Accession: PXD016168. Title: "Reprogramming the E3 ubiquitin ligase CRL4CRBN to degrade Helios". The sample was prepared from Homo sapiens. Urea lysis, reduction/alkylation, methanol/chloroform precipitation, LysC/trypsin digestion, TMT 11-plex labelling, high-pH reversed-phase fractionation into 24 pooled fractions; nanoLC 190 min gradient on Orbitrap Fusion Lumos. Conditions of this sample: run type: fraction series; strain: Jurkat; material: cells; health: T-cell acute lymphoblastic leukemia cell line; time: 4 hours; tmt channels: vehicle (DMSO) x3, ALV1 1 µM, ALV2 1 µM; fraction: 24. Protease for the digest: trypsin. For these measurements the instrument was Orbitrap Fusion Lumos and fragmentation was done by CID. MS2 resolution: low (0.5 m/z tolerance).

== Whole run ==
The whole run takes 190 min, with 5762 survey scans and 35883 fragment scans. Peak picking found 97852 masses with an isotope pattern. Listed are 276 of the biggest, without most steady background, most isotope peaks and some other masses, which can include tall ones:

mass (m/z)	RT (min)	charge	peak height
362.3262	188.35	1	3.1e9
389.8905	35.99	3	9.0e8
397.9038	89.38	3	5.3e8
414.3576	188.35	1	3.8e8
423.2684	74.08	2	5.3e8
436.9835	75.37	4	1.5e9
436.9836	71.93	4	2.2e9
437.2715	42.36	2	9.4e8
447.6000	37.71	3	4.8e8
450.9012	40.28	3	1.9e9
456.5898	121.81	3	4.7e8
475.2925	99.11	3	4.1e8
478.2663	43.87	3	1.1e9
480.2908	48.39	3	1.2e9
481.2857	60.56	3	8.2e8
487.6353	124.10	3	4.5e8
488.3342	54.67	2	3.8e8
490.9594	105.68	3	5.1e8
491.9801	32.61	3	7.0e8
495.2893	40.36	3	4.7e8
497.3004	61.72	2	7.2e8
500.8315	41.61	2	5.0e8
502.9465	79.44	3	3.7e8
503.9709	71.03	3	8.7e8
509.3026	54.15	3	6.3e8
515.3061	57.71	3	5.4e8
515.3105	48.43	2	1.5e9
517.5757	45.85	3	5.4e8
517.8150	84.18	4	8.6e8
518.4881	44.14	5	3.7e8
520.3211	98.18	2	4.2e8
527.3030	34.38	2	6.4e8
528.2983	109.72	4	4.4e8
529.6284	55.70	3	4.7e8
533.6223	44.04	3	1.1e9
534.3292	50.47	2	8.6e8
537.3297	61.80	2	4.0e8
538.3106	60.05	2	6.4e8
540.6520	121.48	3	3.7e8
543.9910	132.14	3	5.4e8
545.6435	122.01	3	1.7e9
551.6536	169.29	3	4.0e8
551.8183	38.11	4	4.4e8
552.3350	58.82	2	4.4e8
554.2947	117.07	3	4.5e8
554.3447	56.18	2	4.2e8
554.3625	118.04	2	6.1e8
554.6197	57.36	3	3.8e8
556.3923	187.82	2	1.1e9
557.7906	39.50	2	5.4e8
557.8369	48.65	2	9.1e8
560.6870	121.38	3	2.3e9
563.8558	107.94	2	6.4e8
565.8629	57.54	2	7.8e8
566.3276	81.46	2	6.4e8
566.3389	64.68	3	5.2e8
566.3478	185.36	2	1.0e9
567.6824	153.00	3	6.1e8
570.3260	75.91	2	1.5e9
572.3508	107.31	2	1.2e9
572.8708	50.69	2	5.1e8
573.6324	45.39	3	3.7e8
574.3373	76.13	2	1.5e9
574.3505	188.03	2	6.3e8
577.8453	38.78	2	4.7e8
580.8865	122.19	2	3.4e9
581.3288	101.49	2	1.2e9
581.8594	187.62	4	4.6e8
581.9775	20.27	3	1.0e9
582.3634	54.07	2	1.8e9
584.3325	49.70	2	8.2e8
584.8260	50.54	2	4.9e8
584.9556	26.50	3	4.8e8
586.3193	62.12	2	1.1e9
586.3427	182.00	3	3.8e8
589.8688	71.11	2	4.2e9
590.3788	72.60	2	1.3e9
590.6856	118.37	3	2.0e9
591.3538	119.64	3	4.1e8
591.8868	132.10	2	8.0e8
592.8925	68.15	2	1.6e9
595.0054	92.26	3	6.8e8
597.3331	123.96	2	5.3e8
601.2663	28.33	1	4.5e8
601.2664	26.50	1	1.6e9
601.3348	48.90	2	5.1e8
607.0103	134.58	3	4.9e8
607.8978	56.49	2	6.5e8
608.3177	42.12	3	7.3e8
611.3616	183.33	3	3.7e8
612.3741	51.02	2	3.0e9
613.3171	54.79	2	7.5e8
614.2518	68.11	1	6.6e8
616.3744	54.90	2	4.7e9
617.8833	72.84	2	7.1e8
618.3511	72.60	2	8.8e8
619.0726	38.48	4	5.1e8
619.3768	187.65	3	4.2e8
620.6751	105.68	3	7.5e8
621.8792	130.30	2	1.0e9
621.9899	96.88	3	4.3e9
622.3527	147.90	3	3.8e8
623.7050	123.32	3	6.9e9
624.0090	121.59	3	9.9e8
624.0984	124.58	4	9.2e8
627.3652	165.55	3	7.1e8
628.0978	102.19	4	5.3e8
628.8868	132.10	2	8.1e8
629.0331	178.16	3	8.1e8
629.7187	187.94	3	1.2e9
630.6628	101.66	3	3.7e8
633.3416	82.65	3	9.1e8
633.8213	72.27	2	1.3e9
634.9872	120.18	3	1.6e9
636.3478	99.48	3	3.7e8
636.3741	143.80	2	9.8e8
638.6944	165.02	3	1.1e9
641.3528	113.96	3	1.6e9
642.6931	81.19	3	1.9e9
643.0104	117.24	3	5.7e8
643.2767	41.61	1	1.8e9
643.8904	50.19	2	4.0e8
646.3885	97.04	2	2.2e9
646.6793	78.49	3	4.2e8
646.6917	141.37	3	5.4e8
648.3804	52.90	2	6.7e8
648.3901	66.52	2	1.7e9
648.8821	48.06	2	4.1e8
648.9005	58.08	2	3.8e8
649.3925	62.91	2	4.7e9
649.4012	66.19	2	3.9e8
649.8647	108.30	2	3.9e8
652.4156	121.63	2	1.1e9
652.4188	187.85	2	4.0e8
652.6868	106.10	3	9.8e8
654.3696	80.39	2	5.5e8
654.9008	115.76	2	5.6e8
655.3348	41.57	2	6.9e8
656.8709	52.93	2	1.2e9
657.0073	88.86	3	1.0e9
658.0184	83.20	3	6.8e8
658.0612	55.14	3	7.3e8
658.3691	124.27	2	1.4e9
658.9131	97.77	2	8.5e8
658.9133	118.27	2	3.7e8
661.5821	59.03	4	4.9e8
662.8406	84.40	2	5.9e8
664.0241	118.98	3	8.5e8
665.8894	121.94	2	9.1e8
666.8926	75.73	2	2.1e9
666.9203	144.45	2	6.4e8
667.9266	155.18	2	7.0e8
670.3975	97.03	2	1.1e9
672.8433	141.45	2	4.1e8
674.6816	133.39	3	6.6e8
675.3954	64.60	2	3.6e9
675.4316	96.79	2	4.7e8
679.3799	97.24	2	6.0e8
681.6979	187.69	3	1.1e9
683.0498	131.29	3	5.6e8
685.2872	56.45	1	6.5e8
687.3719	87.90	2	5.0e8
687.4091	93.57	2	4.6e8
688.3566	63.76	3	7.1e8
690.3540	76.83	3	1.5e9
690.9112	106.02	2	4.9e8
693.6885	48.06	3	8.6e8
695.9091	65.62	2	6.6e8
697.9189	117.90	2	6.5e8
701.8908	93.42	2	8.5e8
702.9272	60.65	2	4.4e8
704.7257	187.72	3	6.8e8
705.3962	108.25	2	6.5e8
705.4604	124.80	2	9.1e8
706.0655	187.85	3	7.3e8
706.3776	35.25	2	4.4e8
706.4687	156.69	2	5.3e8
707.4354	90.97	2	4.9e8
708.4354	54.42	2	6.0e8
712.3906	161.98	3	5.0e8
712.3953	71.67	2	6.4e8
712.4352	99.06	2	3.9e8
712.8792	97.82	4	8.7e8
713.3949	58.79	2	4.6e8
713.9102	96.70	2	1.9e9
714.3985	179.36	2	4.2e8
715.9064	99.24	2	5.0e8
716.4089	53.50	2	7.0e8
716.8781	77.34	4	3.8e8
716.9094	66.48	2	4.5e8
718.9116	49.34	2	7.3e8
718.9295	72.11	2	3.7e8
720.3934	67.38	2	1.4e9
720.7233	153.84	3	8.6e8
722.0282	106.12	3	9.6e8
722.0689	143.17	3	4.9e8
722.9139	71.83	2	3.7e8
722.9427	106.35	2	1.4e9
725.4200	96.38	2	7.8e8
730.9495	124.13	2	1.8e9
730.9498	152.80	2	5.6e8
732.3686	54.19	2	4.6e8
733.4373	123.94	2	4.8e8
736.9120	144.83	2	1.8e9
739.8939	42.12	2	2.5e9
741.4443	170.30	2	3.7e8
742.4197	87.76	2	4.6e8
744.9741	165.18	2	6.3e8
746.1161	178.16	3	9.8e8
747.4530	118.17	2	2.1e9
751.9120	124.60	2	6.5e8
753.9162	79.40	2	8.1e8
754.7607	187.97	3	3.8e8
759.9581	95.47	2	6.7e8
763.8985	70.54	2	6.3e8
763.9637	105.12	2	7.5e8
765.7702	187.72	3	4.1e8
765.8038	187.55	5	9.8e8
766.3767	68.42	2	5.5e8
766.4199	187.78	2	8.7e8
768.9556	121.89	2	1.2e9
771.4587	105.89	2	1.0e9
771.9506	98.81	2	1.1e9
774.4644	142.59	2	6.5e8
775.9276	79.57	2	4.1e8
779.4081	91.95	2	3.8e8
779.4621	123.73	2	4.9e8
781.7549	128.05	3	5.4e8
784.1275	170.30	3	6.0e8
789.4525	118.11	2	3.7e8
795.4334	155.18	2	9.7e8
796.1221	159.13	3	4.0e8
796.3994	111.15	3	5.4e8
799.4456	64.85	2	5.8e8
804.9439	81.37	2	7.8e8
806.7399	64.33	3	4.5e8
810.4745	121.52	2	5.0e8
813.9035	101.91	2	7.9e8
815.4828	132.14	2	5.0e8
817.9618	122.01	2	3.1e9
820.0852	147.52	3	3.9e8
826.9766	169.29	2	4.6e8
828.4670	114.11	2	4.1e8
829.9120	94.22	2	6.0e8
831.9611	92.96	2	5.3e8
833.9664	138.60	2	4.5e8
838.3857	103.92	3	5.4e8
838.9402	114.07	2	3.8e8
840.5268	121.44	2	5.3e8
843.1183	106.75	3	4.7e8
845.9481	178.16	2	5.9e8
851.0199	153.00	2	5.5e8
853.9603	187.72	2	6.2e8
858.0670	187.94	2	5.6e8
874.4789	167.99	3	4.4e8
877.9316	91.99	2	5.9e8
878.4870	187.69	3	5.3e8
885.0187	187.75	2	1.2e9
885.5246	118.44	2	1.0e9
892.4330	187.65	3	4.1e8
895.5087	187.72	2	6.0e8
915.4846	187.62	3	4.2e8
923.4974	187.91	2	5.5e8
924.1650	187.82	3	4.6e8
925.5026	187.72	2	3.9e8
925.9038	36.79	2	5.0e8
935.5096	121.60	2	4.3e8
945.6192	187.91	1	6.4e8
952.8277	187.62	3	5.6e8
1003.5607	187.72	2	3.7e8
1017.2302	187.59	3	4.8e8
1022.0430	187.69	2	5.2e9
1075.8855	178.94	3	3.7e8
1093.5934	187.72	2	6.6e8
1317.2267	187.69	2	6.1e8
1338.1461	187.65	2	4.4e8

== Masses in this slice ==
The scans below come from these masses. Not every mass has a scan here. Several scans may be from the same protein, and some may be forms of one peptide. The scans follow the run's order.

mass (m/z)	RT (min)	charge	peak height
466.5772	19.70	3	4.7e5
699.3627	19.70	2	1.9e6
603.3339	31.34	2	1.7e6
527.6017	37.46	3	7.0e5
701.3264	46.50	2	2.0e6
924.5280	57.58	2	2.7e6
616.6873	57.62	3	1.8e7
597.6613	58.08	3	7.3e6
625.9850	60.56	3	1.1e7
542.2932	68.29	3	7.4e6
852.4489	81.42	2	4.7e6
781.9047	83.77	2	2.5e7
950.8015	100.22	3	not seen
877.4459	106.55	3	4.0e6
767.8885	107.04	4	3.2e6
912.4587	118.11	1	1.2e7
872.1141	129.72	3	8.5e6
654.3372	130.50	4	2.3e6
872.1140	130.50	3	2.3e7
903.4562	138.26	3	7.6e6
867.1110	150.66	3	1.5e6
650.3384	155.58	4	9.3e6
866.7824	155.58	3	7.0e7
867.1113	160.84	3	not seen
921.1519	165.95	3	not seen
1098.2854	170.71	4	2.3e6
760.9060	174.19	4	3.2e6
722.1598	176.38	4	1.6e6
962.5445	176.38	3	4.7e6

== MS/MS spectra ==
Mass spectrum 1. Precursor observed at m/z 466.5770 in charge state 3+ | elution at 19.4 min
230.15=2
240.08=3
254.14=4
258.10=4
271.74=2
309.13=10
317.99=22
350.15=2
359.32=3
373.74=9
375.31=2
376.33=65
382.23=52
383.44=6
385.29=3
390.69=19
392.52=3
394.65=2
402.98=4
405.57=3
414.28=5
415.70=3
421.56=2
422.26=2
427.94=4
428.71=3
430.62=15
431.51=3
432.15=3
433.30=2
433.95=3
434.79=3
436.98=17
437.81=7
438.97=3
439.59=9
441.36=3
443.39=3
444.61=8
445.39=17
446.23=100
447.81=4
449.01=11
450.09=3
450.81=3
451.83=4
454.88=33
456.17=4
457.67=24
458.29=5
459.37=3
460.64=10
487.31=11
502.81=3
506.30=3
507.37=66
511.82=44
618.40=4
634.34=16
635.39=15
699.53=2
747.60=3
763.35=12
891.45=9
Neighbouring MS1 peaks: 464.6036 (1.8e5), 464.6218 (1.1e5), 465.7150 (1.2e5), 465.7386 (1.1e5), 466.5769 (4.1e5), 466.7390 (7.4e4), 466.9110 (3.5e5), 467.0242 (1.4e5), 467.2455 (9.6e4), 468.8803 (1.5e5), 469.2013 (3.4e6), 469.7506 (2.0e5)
Identified fragments:
446.23: b5^2
507.37: y2
376.33: y1
382.23: b4^2
511.82: b6^2
634.34: b3
635.39: y3
763.35: b4
487.31: b2
460.64: precursor-18^3
891.45: b5
618.40: y3-17
Match: (tmt)-EQM(ox)EQMK(tmt)
Reliability: 0.99
Protein: Protein FAM50A (FAM50A, Q14320)

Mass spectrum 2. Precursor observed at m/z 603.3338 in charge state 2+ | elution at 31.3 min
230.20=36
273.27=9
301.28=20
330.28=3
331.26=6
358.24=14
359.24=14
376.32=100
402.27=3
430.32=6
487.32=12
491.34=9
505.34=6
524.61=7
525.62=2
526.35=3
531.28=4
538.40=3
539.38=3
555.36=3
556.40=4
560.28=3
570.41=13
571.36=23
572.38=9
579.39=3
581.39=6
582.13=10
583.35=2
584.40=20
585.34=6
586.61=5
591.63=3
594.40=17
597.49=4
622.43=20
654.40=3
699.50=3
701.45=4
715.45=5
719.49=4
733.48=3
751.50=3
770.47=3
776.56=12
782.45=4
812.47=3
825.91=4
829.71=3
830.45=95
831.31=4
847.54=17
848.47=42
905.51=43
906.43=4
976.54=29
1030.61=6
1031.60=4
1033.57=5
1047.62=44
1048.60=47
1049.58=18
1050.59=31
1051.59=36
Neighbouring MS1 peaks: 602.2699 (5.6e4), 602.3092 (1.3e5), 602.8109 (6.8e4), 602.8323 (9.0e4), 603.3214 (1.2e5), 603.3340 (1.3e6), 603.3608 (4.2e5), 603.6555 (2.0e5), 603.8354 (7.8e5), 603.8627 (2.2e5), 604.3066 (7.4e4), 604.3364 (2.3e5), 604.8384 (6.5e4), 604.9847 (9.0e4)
Identified fragments:
376.32: y1
830.45: b6
905.51: y6
848.47: y5
301.28: b1
622.43: y3
584.40: b4
594.40: precursor-18^2
359.24: y1-17
358.24: b2
491.34: y2
273.27: a1
585.34: b4 13C
715.45: b5
831.31: b6 13C
906.43: y6 13C
556.40: a4
733.48: y4-18
751.50: y4
330.28: a2
812.47: b6-18
Match: (tmt)-AGPEMDK(tmt)
Reliability: 0.99
Protein: CCR4-NOT transcription complex subunit 1 (CNOT1, A5YKK6)

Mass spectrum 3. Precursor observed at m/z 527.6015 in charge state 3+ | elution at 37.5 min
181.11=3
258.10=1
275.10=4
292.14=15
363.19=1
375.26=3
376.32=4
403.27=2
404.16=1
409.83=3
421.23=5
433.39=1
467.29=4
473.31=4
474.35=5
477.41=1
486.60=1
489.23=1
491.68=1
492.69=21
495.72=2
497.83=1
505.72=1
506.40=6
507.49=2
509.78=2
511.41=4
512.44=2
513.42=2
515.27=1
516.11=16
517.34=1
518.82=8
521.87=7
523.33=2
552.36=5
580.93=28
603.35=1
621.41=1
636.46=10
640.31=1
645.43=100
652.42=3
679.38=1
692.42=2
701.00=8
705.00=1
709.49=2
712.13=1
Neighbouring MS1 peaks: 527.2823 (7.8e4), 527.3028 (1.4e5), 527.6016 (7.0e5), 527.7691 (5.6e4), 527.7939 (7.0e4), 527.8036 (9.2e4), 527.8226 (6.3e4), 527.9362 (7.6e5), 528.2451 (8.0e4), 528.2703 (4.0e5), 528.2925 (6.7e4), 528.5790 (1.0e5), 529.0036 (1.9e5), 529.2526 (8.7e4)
Identified fragments:
645.43: y10^2
580.93: y9^2
292.14: b2
636.46: y10-18^2
521.87: precursor-18^3
421.23: b3
474.35: y6^2
552.36: y8^2
275.10: b2-17
376.32: y1
409.83: y5^2
403.27: b3-18
709.49: y11^2
Match: YQEGGVESAFHK(tmt)
Reliability: 0.99
Protein: Macrophage-capping protein (CAPG, P40121)

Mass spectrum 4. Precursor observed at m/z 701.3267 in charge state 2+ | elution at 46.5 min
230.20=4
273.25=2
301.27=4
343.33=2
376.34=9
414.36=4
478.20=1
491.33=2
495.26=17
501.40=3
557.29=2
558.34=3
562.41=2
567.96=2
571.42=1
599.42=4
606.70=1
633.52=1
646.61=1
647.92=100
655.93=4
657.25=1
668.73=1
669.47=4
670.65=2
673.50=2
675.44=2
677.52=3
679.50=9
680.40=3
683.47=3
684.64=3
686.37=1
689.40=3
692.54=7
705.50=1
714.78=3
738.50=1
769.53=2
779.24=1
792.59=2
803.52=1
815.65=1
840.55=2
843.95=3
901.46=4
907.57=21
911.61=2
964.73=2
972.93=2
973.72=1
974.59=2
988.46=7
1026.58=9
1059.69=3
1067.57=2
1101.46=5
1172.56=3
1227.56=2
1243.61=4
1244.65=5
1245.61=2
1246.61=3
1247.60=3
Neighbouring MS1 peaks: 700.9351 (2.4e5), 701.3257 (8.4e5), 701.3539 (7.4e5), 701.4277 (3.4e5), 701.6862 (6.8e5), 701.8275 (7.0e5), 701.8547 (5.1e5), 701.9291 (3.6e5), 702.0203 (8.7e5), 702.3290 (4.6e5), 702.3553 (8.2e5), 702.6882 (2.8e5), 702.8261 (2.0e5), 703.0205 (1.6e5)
Identified fragments:
907.57: b7
495.26: y3
988.46: y8
692.54: precursor-18^2
1101.46: y9
414.36: b2
901.46: y7
301.27: b1
677.52: a5
558.34: b4
501.40: b3
1067.57: b8
1227.56: b9
705.50: b5
Match: (tmt)-ALSGFSDC(cam)C(cam)R
Reliability: 0.99
Protein: Serine/threonine-protein phosphatase 6 regulatory ankyrin repeat subunit A (ANKRD28, O15084)

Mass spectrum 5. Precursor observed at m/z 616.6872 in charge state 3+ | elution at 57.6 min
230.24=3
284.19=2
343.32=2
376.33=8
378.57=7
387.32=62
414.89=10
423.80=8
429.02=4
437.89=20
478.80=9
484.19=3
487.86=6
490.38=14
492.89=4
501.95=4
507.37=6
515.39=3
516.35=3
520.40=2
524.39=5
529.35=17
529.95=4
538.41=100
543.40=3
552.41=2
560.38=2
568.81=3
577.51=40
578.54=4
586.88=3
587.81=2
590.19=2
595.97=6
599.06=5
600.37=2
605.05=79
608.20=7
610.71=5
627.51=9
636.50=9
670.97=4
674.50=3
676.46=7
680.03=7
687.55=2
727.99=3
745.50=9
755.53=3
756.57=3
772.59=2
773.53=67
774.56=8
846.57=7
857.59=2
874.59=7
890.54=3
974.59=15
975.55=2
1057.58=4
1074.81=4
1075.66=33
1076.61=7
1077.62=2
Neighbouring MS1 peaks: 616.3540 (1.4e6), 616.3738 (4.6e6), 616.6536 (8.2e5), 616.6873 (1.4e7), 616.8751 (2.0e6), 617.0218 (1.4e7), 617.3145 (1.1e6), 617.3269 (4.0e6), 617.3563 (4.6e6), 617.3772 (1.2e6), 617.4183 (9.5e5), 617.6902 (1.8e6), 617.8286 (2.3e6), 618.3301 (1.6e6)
Identified fragments:
538.41: b8^2
773.53: y5
387.32: y5^2
577.51: y3
1075.66: b8
437.89: y6^2
529.35: b8-18^2
974.59: b7
490.38: y2
414.89: b6-18^2
627.51: b10-18^2
636.50: b10^2
745.50: b5
478.80: b7-18^2
423.80: b6^2
376.33: y1
774.56: y5 13C
676.46: y4
680.03: b11^2
846.57: b6
874.59: y6
1076.61: b8 13C
487.86: b7^2
670.97: b11-18^2
1057.58: b8-18
578.54: y3 13C
501.95: y7^2
727.99: b12-18^2
674.50: b4
586.88: b9^2
755.53: y5-18
552.41: y8^2
975.55: b7 13C
343.32: b1
Match: (tmt)-LTTEATQTPVSNK(tmt)
Reliability: 0.99
Protein: Nucleolar and spindle-associated protein 1 (NUSAP1, Q9BXS6)

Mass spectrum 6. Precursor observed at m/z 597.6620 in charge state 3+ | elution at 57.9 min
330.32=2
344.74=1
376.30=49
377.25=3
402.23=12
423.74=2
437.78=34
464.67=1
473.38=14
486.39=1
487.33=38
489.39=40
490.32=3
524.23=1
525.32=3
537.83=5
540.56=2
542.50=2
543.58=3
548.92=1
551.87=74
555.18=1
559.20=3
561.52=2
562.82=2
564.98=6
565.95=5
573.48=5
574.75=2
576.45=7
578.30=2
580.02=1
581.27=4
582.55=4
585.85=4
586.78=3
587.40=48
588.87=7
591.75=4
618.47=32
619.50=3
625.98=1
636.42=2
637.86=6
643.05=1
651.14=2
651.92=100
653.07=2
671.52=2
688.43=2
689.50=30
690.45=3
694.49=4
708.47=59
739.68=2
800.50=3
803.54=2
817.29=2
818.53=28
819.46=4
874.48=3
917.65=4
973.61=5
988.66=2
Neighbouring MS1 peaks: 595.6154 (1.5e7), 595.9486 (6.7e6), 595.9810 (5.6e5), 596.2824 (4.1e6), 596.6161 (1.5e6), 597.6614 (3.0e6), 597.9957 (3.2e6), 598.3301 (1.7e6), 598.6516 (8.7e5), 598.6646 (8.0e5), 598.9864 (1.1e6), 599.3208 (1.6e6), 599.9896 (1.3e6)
Identified fragments:
651.92: b10^2
551.87: b8^2
708.47: b11^2
376.30: y1
587.40: b9^2
489.39: y2
487.33: b7^2
437.78: b6^2
618.47: y3
689.50: y4
818.53: y5
402.23: b5^2
973.61: b7
917.65: y6
819.46: y5 13C
490.32: y2 13C
800.50: y5-18
377.25: y1 13C
874.48: b6
690.45: y4 13C
525.32: b3
619.50: y3 13C
671.52: y4-18
803.54: b5
988.66: y7
Match: (tmt)-SAHYDAVEAELK(tmt)
Reliability: 0.99
Protein: Protein FAM50A (FAM50A, Q14320) (or a close relative)

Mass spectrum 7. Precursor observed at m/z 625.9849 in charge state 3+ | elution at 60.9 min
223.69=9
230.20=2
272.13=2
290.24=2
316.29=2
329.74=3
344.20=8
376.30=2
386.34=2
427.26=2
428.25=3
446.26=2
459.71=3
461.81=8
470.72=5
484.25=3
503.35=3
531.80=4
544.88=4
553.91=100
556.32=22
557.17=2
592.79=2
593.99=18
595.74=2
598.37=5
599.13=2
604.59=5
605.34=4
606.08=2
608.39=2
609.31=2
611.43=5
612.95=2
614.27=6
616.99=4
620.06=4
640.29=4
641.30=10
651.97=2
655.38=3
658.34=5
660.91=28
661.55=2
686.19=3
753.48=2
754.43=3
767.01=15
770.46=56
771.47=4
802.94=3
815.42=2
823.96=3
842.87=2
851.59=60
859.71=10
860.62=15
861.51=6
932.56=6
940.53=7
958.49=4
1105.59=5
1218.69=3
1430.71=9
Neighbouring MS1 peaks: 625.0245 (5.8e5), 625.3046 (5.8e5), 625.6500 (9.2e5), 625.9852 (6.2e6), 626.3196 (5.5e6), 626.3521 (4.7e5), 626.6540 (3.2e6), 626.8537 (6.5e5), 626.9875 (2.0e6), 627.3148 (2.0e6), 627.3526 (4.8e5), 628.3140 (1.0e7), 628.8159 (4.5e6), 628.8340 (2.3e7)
Identified fragments:
553.91: y9^2
851.59: b13^2
770.46: b5
660.91: y11^2
556.32: b3
767.01: y13^2
641.30: y5-17
223.69: y3^2
1430.71: b11
344.20: b1
940.53: b7-18
1105.59: b8
658.34: y5
470.72: b7-18^2
611.43: y10^2
640.29: y5-18
958.49: b7
655.38: b4
459.71: y7^2
428.25: y3-18
1218.69: b9
754.43: y6-17
503.35: y8^2
329.74: y5^2
272.13: y2-18
446.26: y3
290.24: y2
557.17: b3 13C
Match: (tmt)-NPDVDTSFLPDRDR
Reliability: 0.99
Protein: Protein FAM50A (FAM50A, Q14320) (or a close relative)

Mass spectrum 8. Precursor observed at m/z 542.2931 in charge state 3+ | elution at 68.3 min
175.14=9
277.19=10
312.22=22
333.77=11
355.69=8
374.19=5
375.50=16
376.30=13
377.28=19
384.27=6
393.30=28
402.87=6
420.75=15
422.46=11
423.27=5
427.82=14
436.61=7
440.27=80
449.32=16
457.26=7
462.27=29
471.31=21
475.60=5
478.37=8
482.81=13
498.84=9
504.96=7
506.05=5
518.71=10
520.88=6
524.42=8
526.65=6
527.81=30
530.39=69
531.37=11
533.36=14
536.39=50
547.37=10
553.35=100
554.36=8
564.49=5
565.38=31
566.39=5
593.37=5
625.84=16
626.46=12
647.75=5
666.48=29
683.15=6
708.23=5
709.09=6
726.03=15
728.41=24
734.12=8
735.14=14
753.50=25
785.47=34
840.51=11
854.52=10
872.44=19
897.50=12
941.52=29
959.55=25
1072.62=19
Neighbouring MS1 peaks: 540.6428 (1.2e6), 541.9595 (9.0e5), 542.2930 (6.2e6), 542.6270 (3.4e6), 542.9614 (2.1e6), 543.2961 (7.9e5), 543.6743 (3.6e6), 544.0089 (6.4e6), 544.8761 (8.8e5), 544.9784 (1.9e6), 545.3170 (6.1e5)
Identified fragments:
553.35: y4
440.27: y3
785.47: b5
565.38: b3
527.81: b8-18^2
666.48: y5
941.52: b7-18
959.55: b7
753.50: y6
728.41: b4
312.22: y2
471.31: b7-18^2
377.28: y6^2
1072.62: b8
872.44: b6
449.32: y8^2
420.75: y7^2
726.03: b11^2
427.82: b6-18^2
897.50: y8
840.51: y7
333.77: y5^2
277.19: y4^2
854.52: b6-18
547.37: b3-18
175.14: y1
478.37: b2
554.36: y4 13C
593.37: b9^2
647.75: y11^2
566.39: b3 13C
Match: (tmt)-TFSYGSSLIQHR
Reliability: 0.99
Protein: Zinc finger protein 184 (ZNF184, Q99676)

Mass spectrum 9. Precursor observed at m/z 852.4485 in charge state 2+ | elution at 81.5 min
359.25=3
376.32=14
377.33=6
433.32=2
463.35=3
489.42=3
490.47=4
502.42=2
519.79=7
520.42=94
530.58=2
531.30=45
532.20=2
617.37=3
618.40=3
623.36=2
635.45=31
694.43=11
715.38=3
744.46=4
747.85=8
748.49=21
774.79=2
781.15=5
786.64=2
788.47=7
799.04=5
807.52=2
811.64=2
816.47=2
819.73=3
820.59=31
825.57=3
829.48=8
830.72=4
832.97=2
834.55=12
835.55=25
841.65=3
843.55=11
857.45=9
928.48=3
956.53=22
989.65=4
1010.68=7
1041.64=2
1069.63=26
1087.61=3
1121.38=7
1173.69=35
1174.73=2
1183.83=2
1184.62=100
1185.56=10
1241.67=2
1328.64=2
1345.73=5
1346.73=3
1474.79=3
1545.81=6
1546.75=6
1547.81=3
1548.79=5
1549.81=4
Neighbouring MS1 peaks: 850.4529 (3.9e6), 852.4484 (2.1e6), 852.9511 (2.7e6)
Identified fragments:
1184.62: b8
520.42: y3
531.30: b3
1173.69: y8
635.45: y4
1069.63: b7
956.53: b6
748.49: y5
376.32: y1
694.43: b4
843.55: precursor-18^2
1185.56: b8 13C
857.45: b5
1010.68: y7
1345.73: y10
359.25: b1
463.35: y2
618.40: y4-17
928.48: a6
1346.73: y10 13C
617.37: y4-18
502.42: y3-18
1041.64: a7
1328.64: b10
1241.67: b9
532.20: b3 13C
1174.73: y8 13C
Match: (tmt)-EGDYYVLN(deam)GSK(tmt)
Reliability: 0.99
Protein: Short/branched chain specific acyl-CoA dehydrogenase, mitochondrial (ACADSB, P45954)

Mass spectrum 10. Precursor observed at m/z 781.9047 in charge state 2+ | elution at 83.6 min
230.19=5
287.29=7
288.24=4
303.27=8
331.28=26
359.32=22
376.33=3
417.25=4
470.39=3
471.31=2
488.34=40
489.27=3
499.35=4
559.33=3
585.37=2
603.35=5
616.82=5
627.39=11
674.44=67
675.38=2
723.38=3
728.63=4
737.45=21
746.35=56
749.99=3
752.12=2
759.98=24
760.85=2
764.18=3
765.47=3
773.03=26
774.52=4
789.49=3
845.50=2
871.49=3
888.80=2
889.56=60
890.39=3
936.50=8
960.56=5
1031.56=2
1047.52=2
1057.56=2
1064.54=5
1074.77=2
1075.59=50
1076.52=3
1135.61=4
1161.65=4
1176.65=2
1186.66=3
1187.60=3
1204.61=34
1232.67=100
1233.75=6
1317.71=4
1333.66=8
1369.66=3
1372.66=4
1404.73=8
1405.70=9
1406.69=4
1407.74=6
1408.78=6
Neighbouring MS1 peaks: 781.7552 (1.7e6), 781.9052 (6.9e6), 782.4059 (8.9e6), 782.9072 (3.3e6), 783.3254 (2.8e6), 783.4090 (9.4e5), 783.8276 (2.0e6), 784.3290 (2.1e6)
Identified fragments:
1232.67: y11
674.44: y6
889.56: b6
1075.59: b8
488.34: y4
1204.61: b9
773.03: precursor-18^2
331.28: b1
359.32: y3
737.45: b11^2
627.39: b4
936.50: y8
303.27: a1
1233.75: y11 13C
616.82: y11^2
960.56: b7
603.35: y5
1064.54: y9
499.35: b3
1317.71: b10
1135.61: y10
774.52: b5
470.39: y4-18
1186.66: b9-18
890.39: b6 13C
789.49: y7
1076.52: b8 13C
871.49: b6-18
489.27: y4 13C
585.37: y5-18
675.38: y6 13C
1057.56: b8-18
Match: (tmt)-TPAQFDADELRA
Reliability: 0.99
Protein: Annexin A1 (ANXA1, P04083)

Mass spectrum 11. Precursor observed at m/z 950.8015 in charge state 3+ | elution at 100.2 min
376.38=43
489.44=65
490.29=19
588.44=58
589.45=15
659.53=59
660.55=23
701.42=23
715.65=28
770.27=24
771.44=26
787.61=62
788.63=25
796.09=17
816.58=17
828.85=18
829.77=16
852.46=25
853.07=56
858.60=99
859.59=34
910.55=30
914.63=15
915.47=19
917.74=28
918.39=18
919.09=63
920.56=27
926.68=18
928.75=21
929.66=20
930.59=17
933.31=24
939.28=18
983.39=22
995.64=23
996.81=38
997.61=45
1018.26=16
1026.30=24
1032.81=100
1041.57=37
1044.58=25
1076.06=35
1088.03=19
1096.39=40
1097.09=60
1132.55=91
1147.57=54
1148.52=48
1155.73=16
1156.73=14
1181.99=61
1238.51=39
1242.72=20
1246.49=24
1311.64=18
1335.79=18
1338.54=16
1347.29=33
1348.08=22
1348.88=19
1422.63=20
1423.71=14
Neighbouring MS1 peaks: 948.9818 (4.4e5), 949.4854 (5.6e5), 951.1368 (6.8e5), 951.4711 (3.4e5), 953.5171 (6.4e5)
Identified fragments:
1032.81: b16^2
858.60: y6
489.44: y2
787.61: y5
1181.99: b19^2
659.53: y4
588.44: y3
1147.57: b8
1148.52: b8 13C
376.38: y1
1096.39: b17^2
1238.51: b20^2
996.81: b15^2
859.59: y6 13C
788.63: y5 13C
1044.58: y17-18^2
852.46: y13^2
660.55: y4 13C
995.64: y7
928.75: b14^2
1422.63: b11
1242.72: y9
490.29: y2 13C
1335.79: b10
796.09: b12-18^2
816.58: b5
1018.26: y16^2
1155.73: y8
589.45: y3 13C
1423.71: b11 13C
1156.73: y8 13C
Match: (tmt)-LQC(cam)NAESDSTSWSC(cam)HAQAVLK(tmt)
Reliability: 0.99
Protein: Ubiquitin carboxyl-terminal hydrolase 7 (USP7, Q93009)

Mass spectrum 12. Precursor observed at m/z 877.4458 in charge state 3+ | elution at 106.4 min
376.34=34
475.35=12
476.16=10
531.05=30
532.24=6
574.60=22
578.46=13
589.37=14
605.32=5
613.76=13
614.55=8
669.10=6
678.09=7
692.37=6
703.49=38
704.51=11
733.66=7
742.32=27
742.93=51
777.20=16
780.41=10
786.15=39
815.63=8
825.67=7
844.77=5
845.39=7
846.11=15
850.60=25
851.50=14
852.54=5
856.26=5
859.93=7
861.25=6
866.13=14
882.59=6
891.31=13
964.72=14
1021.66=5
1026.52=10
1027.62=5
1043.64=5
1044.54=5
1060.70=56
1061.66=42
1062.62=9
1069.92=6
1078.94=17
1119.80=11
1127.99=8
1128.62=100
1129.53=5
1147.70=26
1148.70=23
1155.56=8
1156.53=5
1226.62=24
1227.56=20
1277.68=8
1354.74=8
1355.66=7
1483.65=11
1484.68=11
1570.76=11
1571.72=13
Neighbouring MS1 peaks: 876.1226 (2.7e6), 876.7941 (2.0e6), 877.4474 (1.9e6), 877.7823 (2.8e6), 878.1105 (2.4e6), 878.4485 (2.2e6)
Identified fragments:
1060.70: y7
1061.66: y7 13C
786.15: b12^2
703.49: y4
376.34: y1
531.05: y7^2
742.32: b11^2
1147.70: y8
850.60: y5
1226.62: b9
1148.70: y8 13C
574.60: y8^2
1227.56: b9 13C
1078.94: b17^2
777.20: b12-18^2
851.50: y5 13C
964.72: b15^2
589.37: y3
1571.72: b12 13C
613.76: b9^2
891.31: b14^2
578.46: b8^2
475.35: y2
1570.76: b12
1484.68: b11 13C
704.51: y4 13C
1483.65: b11
780.41: b5
1026.52: b7
1354.74: b10
1155.56: b8
1355.66: b10 13C
678.09: b10^2
825.67: b13-18^2
669.10: b10-18^2
1156.53: b8 13C
1043.64: y7-17
1027.62: b7 13C
1021.66: b16^2
Match: (tmt)-QSSM(ox)TVM(ox)EAQESPLFNNVK(tmt)
Reliability: 0.99
Protein: Vacuolar protein-sorting-associated protein 25 (VPS25, Q9BRG1)

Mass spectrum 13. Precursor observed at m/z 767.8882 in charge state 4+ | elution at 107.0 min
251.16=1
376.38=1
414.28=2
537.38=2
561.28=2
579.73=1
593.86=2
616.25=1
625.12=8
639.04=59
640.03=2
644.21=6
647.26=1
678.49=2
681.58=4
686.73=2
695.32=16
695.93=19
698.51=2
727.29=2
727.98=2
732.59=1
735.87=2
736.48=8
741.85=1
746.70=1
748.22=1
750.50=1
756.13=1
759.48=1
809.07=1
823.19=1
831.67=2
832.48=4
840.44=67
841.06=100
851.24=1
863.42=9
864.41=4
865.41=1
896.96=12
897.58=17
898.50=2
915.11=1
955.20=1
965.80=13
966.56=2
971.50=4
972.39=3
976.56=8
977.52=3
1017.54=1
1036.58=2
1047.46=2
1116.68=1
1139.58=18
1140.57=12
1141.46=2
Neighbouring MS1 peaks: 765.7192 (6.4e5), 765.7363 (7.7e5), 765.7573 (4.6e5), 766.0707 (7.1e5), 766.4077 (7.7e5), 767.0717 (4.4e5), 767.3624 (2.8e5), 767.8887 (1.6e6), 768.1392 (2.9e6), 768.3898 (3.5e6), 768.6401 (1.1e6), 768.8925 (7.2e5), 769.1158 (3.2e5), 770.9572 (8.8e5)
Identified fragments:
840.44: y12^2
639.04: b8^2
1139.58: b7
695.32: b9^2
965.80: y14^2
1140.57: b7 13C
896.96: y13^2
863.42: b5
976.56: b6
644.21: y14^3
864.41: b5 13C
977.52: b6 13C
727.29: y10^2
698.51: y15^3
Match: (tmt)-C(cam)EQTDLYHLPENFRPYTNGQK(tmt)
Reliability: 0.99
Protein: Centrosomal protein of 152 kDa (CEP152, O94986)

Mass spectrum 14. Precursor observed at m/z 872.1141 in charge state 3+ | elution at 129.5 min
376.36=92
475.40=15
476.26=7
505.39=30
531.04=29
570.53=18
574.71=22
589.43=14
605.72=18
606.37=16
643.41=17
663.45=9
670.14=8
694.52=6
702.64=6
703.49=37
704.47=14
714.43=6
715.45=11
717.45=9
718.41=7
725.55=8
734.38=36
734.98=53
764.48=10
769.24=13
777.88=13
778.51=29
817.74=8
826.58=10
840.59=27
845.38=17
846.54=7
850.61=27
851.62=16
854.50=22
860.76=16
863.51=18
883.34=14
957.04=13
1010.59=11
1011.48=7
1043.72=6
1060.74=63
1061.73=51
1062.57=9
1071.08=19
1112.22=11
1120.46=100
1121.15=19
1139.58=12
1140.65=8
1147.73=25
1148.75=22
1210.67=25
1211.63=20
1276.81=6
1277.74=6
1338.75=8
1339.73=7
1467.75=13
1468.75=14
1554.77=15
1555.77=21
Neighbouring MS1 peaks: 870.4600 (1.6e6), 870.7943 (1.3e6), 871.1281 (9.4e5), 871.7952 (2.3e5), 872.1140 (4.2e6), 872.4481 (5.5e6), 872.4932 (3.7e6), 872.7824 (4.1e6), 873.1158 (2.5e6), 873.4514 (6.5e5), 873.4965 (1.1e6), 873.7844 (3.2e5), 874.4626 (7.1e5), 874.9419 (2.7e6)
Compared with scan 12, the neutral mass is about 16.00 Da lighter. The peaks in common include scan 12's y1, y2, y3, y4, y5, y7, y7^2 and y8. Moved by the same mass, divided by the ion's charge: scan 12's b5 to 764.48, b7 to 1010.59, b8 to 1139.58, b8^2 to 570.53, b9 to 1210.67.
Identified fragments:
1120.46: b18^2
376.36: y1
1060.74: y7
1061.73: y7 13C
703.49: y4
734.38: b11^2
531.04: y7^2
850.61: y5
1147.73: y8
1210.67: b9
1148.75: y8 13C
1211.63: b9 13C
605.72: b9^2
570.53: b8^2
863.51: b6
851.62: y5 13C
475.40: y2
1554.77: b12
589.43: y3
1468.75: b11 13C
704.47: y4 13C
883.34: b14^2
1467.75: b11
777.88: b12^2
1139.58: b8
1010.59: b7
764.48: b5
826.58: b13^2
663.45: b4
670.14: b10^2
1338.75: b10
1140.65: b8 13C
725.55: b11-18^2
1339.73: b10 13C
1011.48: b7 13C
476.26: y2 13C
1276.81: y9
1043.72: y7-17
1277.74: y9 13C
Match: (tmt)-QSSMTVM(ox)EAQESPLFNNVK(tmt)
Reliability: 0.99
Protein: Vacuolar protein-sorting-associated protein 25 (VPS25, Q9BRG1)

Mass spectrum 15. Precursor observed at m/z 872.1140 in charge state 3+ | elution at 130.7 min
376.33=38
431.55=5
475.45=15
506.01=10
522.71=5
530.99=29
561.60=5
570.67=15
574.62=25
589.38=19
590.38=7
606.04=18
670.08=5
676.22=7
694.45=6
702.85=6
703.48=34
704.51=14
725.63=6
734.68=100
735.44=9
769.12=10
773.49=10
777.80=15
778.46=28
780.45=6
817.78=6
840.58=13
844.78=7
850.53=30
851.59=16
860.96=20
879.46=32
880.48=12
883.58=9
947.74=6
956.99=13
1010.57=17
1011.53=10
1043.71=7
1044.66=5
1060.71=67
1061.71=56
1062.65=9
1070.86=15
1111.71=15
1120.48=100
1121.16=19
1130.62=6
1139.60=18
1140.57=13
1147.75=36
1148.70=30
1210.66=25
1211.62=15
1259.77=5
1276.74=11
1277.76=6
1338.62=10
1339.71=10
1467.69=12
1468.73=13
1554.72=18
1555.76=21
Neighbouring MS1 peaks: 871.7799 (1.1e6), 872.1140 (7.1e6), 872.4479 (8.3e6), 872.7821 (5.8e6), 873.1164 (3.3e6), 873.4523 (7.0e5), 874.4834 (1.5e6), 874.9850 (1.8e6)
Same precursor as scan 14. A modification may sit on another residue here, which would move the fragments between the two sites. Shared peaks include that scan's y2, y3, y4, y5, y7, y7^2, y8 and y9.
Identified fragments:
1120.48: b18^2
734.68: b11^2
1060.71: y7
1061.71: y7 13C
376.33: y1
1147.75: y8
703.48: y4
879.46: b6
1148.70: y8 13C
850.53: y5
530.99: y7^2
1210.66: b9
574.62: y8^2
1555.76: b12 13C
589.38: y3
606.04: b9^2
1554.72: b12
1139.60: b8
1010.57: b7
851.59: y5 13C
475.45: y2
1070.86: b17^2
1211.62: b9 13C
777.80: b12^2
704.51: y4 13C
1468.73: b11 13C
1140.57: b8 13C
1467.69: b11
880.48: b6 13C
1276.74: y9
769.12: b12-18^2
1011.53: b7 13C
506.01: b7^2
1338.62: b10
590.38: y3 13C
1043.71: y7-17
725.63: b11-18^2
1130.62: y8-17
780.45: b5
947.74: b15-18^2
1277.76: y9 13C
702.85: y10^2
670.08: b10^2
1044.66: y7-17 13C
1259.77: y9-17
Match: (tmt)-QSSM(ox)TVMEAQESPLFNNVK(tmt)
Reliability: 0.98
Protein: Vacuolar protein-sorting-associated protein 25 (VPS25, Q9BRG1)

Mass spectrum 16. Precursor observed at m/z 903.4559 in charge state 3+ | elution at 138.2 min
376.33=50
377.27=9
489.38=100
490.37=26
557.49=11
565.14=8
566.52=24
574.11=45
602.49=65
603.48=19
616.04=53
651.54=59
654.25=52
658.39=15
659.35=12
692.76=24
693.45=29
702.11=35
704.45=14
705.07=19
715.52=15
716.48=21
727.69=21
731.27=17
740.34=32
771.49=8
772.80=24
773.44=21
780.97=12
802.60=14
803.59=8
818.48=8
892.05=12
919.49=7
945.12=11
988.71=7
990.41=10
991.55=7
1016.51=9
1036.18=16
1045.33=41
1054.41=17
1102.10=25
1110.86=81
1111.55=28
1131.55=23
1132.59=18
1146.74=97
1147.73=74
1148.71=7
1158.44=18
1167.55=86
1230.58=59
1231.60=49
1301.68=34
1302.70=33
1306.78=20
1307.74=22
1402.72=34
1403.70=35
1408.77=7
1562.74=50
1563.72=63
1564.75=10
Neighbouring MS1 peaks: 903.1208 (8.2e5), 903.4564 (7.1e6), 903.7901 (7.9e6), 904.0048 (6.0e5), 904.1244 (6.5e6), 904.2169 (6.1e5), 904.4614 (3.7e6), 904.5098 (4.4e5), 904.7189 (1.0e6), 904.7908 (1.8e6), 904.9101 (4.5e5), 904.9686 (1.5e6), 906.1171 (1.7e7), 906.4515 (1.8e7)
Identified fragments:
489.38: y2
1146.74: y8
1110.86: b18^2
1147.73: y8 13C
602.49: y3
1230.58: b9
651.54: b10^2
376.33: y1
1562.74: b12
1231.60: b9 13C
574.11: y8^2
1403.70: b11 13C
702.11: b11^2
1301.68: b10
1402.72: b11
1302.70: b10 13C
740.34: y11^2
490.37: y2 13C
566.52: b8^2
772.80: b12-18^2
1131.55: b8
716.48: b4
1306.78: y9
603.48: y3 13C
1132.59: b8 13C
1054.41: b17^2
715.52: y4
802.60: y5
704.45: y10^2
945.12: b15-18^2
1016.51: b7
377.27: y1 13C
803.59: y5 13C
Match: (tmt)-EDLENGEDVATC(cam)PSC(cam)SLIIK(tmt)
Reliability: 0.99
Protein: Diphthamide biosynthesis protein 3 (DPH3, Q96FX2)

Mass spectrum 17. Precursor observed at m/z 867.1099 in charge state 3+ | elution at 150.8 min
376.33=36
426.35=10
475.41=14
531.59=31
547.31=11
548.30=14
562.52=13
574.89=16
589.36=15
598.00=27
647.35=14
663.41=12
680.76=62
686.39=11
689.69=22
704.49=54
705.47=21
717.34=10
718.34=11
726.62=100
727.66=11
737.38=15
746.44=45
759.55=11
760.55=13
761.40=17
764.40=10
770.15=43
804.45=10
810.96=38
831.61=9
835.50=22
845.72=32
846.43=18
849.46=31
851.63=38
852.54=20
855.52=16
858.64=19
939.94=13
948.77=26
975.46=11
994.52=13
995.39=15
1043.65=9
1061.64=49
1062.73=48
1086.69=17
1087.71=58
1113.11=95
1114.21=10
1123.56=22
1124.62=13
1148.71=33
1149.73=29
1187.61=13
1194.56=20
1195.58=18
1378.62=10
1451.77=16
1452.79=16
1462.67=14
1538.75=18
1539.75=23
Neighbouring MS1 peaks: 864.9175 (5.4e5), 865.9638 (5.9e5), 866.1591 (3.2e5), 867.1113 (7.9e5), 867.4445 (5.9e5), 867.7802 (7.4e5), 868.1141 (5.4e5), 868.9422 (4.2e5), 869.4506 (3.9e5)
Relative to scan 15, the neutral mass is about 15.01 Da lighter. Recurring here: scan 15's y1, y2, y3 and y8^2. Moved by the same mass, divided by the ion's charge: that scan's b12^2 to 770.15.
Identified fragments:
726.62: b11^2
704.49: y4
1061.64: y7
746.44: b5-18
770.15: b12^2
851.63: y5
376.33: y1
1148.71: y8
531.59: y7^2
1149.73: y8 13C
598.00: b9^2
948.77: b15^2
835.50: a6
1123.56: b8
705.47: y4 13C
1194.56: b9
852.54: y5 13C
1195.58: b9 13C
1538.75: b12
846.43: b6-17
574.89: y8^2
1452.79: b11 13C
1451.77: b11
589.36: y3
475.41: y2
1124.62: b8 13C
994.52: b7
663.41: b4
686.39: y4-18
764.40: b5
717.34: b11-18^2
426.35: y5^2
1043.65: y7-18
Match: (tmt)-QSSMTVMEAQESPLFN(deam)NVK(tmt)
Reliability: 0.80
Next best: (tmt)-QSSMTVMEAQESPLFNN(deam)VK(tmt) (confidence 0.20)
Localization is not certain.
Protein: Vacuolar protein-sorting-associated protein 25 (VPS25, Q9BRG1)

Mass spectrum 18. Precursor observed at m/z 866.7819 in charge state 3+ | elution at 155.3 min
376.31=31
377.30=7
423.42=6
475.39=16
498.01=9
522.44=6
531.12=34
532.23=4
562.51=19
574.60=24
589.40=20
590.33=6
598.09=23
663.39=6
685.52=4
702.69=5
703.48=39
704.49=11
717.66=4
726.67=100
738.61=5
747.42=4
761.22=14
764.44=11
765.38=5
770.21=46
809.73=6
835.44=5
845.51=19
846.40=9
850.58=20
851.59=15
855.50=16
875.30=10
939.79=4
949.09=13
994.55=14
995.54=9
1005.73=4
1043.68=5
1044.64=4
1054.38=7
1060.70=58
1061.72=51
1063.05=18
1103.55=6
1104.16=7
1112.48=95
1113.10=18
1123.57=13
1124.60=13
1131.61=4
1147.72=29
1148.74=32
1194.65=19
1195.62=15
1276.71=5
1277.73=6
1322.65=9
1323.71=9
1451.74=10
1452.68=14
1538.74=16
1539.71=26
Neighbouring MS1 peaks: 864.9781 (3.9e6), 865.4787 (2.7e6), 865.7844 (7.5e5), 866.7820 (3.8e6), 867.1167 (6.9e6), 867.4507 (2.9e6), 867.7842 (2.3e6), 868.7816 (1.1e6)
Relative to scan 15, the neutral mass is about 16.00 Da lighter. The peaks in common include scan 15's y3, y4, y5, y7, y7^2, y8, y8^2 and y9. Moved by the same mass, divided by the ion's charge: scan 15's b5 to 764.44, b7 to 994.55, b7^2 to 498.01, b8 to 1123.57, b9 to 1194.65.
Identified fragments:
726.67: b11^2
1112.48: b18^2
1060.70: y7
770.21: b12^2
703.48: y4
531.12: y7^2
376.31: y1
1147.72: y8
574.60: y8^2
598.09: b9^2
850.58: y5
589.40: y3
845.51: b6-18
562.51: b8^2
1194.65: b9
1538.74: b12
475.39: y2
1195.62: b9 13C
994.55: b7
1123.57: b8
704.49: y4 13C
764.44: b5
1451.74: b11
875.30: b14^2
995.54: b7 13C
846.40: b6-18 13C
1322.65: b10
498.01: b7^2
1323.71: b10 13C
377.30: y1 13C
590.33: y3 13C
663.39: b4
1276.71: y9
835.44: a6
1043.68: y7-17
738.61: y11^2
765.38: b5 13C
747.42: b5-17
1005.73: b16^2
685.52: y4-18
Match: (tmt)-QSSMTVMEAQESPLFNNVK(tmt)
Reliability: 0.99
Protein: Vacuolar protein-sorting-associated protein 25 (VPS25, Q9BRG1)

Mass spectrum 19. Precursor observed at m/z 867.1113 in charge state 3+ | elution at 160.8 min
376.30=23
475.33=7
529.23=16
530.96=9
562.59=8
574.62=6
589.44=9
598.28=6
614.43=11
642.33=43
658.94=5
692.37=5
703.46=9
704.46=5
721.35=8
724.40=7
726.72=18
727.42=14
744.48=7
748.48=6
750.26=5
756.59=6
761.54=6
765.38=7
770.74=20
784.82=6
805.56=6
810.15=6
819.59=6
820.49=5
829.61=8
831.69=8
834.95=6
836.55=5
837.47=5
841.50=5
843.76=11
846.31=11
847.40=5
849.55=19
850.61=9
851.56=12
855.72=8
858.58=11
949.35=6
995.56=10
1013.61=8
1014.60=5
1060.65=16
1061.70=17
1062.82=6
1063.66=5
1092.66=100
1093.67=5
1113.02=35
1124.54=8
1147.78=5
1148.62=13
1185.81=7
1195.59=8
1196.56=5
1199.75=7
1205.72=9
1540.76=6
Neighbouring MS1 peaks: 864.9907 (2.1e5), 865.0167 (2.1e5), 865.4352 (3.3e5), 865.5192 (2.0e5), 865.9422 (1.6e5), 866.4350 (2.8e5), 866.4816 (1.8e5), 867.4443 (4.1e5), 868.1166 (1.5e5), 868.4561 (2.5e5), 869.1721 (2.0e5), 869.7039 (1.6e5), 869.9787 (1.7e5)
Against scan 18, the neutral mass is about 0.99 Da heavier. Recurring here: scan 18's b11^2, y1, y2, y3, y4, y7, y7^2 and y8.
Identified fragments:
1113.02: b18^2
376.30: y1
770.74: b12^2
726.72: b11^2
1060.65: y7
995.56: b7
703.46: y4
589.44: y3
530.96: y7^2
1124.54: b8
1195.59: b9
475.33: y2
765.38: b5
598.28: b9^2
761.54: b12-18^2
1196.56: b9 13C
1147.78: y8
704.46: y4 13C
Match: (tmt)-Q(deam)SSMTVMEAQESPLFNNVK(tmt)
Reliability: 0.85
Protein: Vacuolar protein-sorting-associated protein 25 (VPS25, Q9BRG1)

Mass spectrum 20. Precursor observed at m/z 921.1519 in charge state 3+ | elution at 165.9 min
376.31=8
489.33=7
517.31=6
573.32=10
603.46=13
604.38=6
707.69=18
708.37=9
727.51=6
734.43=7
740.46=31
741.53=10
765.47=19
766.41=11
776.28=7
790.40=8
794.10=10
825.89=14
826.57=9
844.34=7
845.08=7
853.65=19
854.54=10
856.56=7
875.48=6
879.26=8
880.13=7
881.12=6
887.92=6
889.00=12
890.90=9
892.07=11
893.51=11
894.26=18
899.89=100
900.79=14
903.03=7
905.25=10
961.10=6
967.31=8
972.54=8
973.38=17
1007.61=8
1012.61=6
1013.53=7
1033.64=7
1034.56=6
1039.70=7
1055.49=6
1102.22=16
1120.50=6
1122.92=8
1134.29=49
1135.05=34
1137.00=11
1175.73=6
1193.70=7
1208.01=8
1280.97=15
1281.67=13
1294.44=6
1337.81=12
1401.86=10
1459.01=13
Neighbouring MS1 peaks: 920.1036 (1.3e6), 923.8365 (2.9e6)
Identified fragments: nothing assigned
Match: none found

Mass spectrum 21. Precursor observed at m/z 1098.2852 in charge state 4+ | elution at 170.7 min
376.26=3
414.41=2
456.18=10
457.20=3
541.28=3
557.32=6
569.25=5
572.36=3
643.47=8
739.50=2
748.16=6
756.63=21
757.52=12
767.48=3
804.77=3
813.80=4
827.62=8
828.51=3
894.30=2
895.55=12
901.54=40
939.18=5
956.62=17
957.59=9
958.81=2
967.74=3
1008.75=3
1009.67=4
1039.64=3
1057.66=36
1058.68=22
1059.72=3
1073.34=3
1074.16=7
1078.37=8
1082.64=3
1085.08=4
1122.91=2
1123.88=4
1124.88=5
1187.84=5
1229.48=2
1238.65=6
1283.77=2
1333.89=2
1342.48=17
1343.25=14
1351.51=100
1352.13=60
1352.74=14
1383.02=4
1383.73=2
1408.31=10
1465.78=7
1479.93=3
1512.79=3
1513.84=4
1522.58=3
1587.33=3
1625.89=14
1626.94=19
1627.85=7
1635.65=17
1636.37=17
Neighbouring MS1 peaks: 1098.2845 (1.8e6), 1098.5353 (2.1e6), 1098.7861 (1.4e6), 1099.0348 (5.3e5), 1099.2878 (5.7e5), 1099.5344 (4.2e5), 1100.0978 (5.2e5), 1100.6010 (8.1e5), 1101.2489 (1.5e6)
Identified fragments:
1057.66: b8
1058.68: b8 13C
756.63: b5
956.62: b7
1625.89: b13
757.52: b5 13C
895.55: y5
957.59: b7 13C
643.47: b4
827.62: b6
1008.75: y6
828.51: b6 13C
767.48: y4
1039.64: b8-18
1512.79: b12
376.26: y1
572.36: b3
1283.77: b10
739.50: b5-17
Match: (tmt)-LTQAIAETPENDIPETEVEDDEGWM(ox)SHVLQFEDK(tmt)
Reliability: 0.90
Protein: Spliceosome-associated protein CWC27 homolog (CWC27, Q6UX04)

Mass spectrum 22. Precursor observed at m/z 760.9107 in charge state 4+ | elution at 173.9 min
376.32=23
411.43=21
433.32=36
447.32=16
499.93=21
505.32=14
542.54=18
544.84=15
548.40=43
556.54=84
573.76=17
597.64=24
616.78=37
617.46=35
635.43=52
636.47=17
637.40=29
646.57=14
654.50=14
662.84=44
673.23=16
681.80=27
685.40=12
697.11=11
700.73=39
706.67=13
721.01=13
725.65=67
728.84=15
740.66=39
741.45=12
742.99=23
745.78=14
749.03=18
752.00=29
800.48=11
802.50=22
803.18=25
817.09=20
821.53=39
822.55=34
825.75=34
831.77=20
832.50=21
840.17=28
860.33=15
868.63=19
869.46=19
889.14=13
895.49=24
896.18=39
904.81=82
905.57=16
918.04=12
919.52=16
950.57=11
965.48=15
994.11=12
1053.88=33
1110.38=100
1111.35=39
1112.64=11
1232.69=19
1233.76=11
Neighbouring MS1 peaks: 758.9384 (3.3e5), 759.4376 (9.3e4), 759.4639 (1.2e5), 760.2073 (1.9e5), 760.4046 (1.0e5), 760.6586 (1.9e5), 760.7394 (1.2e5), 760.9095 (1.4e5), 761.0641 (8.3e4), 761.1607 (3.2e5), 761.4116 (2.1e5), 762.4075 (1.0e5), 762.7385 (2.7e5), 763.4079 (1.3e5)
Identified fragments:
1110.38: b21^2
556.54: b9^2
904.81: b16^2
725.65: b12^2
635.43: y4
548.40: y3
821.53: y5
433.32: y2
825.75: b14^2
1053.88: b20^2
376.32: y1
411.43: y5^2
499.93: b8^2
1232.69: y10
636.47: y4 13C
860.33: y15^2 or b15-18^2
1233.76: y10 13C
Match: (tmt)-THSGLTDGIPLQSISAPGSGIWSDGK(tmt) at M+1
Reliability: 0.98
Protein: CCR4-NOT transcription complex subunit 1 (CNOT1, A5YKK6)

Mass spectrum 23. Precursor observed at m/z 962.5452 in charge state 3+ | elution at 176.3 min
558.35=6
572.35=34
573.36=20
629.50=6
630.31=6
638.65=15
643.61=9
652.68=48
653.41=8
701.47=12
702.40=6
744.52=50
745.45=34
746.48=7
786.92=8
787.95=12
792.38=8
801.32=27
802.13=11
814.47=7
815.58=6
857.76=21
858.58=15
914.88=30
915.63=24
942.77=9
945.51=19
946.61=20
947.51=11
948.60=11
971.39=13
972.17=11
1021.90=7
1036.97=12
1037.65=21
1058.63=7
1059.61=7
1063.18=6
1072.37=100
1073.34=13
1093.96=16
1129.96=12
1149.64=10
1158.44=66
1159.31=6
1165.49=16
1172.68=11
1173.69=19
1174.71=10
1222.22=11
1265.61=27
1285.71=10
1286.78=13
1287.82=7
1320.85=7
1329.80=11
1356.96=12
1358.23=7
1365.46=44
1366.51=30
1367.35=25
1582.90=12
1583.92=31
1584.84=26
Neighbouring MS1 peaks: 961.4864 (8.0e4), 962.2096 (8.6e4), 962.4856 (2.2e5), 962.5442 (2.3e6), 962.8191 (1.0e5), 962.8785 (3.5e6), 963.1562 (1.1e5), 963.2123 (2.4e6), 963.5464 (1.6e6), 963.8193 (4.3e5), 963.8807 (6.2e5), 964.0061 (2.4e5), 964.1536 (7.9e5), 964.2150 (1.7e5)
Identified fragments:
744.52: b5 or b10^2
652.68: b8^2
572.35: y5
914.88: b13^2
801.32: b11^2
857.76: b12^2
946.61: b7
945.51: y8
1286.78: b8-17
971.39: b14^2
701.47: y6
1582.90: y14
1036.97: b15^2
947.51: b7 13C
1172.68: y10
1285.71: y11
643.61: y11^2
1058.63: y9
1287.82: b8-17 13C
814.47: y7
558.35: b3
702.40: y6 13C
629.50: b4
Match: (tmt)-QSLADTTK(tmt)PSLINIMIEPQATR
Reliability: 0.99
Protein: 2-hydroxyacyl-CoA lyase 1 (HACL1, Q9UJ83)

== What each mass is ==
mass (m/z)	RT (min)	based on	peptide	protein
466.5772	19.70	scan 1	(tmt)-EQM(ox)EQMK(tmt)	FAM50A
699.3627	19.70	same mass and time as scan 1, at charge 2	(tmt)-EQM(ox)EQMK(tmt)	FAM50A
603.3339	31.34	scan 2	(tmt)-AGPEMDK(tmt)	CNOT1
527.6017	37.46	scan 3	YQEGGVESAFHK(tmt)	CAPG
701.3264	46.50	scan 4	(tmt)-ALSGFSDC(cam)C(cam)R	ANKRD28
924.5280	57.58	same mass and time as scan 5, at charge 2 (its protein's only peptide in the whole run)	(tmt)-LTTEATQTPVSNK(tmt)	NUSAP1 (rests on one peptide)
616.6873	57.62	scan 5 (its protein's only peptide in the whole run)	(tmt)-LTTEATQTPVSNK(tmt)	NUSAP1 (rests on one peptide)
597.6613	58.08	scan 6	(tmt)-SAHYDAVEAELK(tmt)	FAM50A (or a close relative)
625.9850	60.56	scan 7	(tmt)-NPDVDTSFLPDRDR	FAM50A (or a close relative)
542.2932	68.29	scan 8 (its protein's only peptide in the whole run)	(tmt)-TFSYGSSLIQHR	ZNF184 (rests on one peptide)
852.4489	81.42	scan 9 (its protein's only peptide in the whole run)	(tmt)-EGDYYVLN(deam)GSK(tmt)	ACADSB (rests on one peptide)
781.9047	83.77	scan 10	(tmt)-TPAQFDADELRA	ANXA1
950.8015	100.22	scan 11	(tmt)-LQC(cam)NAESDSTSWSC(cam)HAQAVLK(tmt)	USP7
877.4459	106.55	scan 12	(tmt)-QSSM(ox)TVM(ox)EAQESPLFNNVK(tmt)	VPS25
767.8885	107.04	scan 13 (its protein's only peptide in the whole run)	(tmt)-C(cam)EQTDLYHLPENFRPYTNGQK(tmt)	CEP152 (rests on one peptide)
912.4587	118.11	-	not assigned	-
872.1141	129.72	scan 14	(tmt)-QSSMTVM(ox)EAQESPLFNNVK(tmt)	VPS25
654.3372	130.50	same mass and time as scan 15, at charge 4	(tmt)-QSSM(ox)TVMEAQESPLFNNVK(tmt)	VPS25
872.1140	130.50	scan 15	(tmt)-QSSM(ox)TVMEAQESPLFNNVK(tmt)	VPS25
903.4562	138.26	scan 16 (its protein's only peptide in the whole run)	(tmt)-EDLENGEDVATC(cam)PSC(cam)SLIIK(tmt)	DPH3 (rests on one peptide)
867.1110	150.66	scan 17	(tmt)-QSSMTVMEAQESPLFN(deam)NVK(tmt) (site uncertain)	VPS25
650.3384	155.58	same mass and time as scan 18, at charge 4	(tmt)-QSSMTVMEAQESPLFNNVK(tmt)	VPS25
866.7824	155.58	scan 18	(tmt)-QSSMTVMEAQESPLFNNVK(tmt)	VPS25
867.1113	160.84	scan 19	(tmt)-Q(deam)SSMTVMEAQESPLFNNVK(tmt)	VPS25
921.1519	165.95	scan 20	not assigned	-
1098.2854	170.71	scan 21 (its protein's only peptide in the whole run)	(tmt)-LTQAIAETPENDIPETEVEDDEGWM(ox)SHVLQFEDK(tmt)	CWC27 (rests on one peptide)
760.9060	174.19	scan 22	(tmt)-THSGLTDGIPLQSISAPGSGIWSDGK(tmt) at M+1	CNOT1
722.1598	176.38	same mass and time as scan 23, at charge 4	(tmt)-QSLADTTK(tmt)PSLINIMIEPQATR	HACL1
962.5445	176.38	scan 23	(tmt)-QSLADTTK(tmt)PSLINIMIEPQATR	HACL1

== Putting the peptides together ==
- Scans 1, 6 and 7: 3 peptides of Protein FAM50A (FAM50A, Q14320). These scans cover residues 26-32, 50-61 and 159-172 of its 339 residues. 2 of the peptides could also come from a close relative.
- Scans 2 and 22: 2 peptides of CCR4-NOT transcription complex subunit 1 (CNOT1, A5YKK6). These scans cover residues 300-325 and 1515-1521 of its 2376 residues.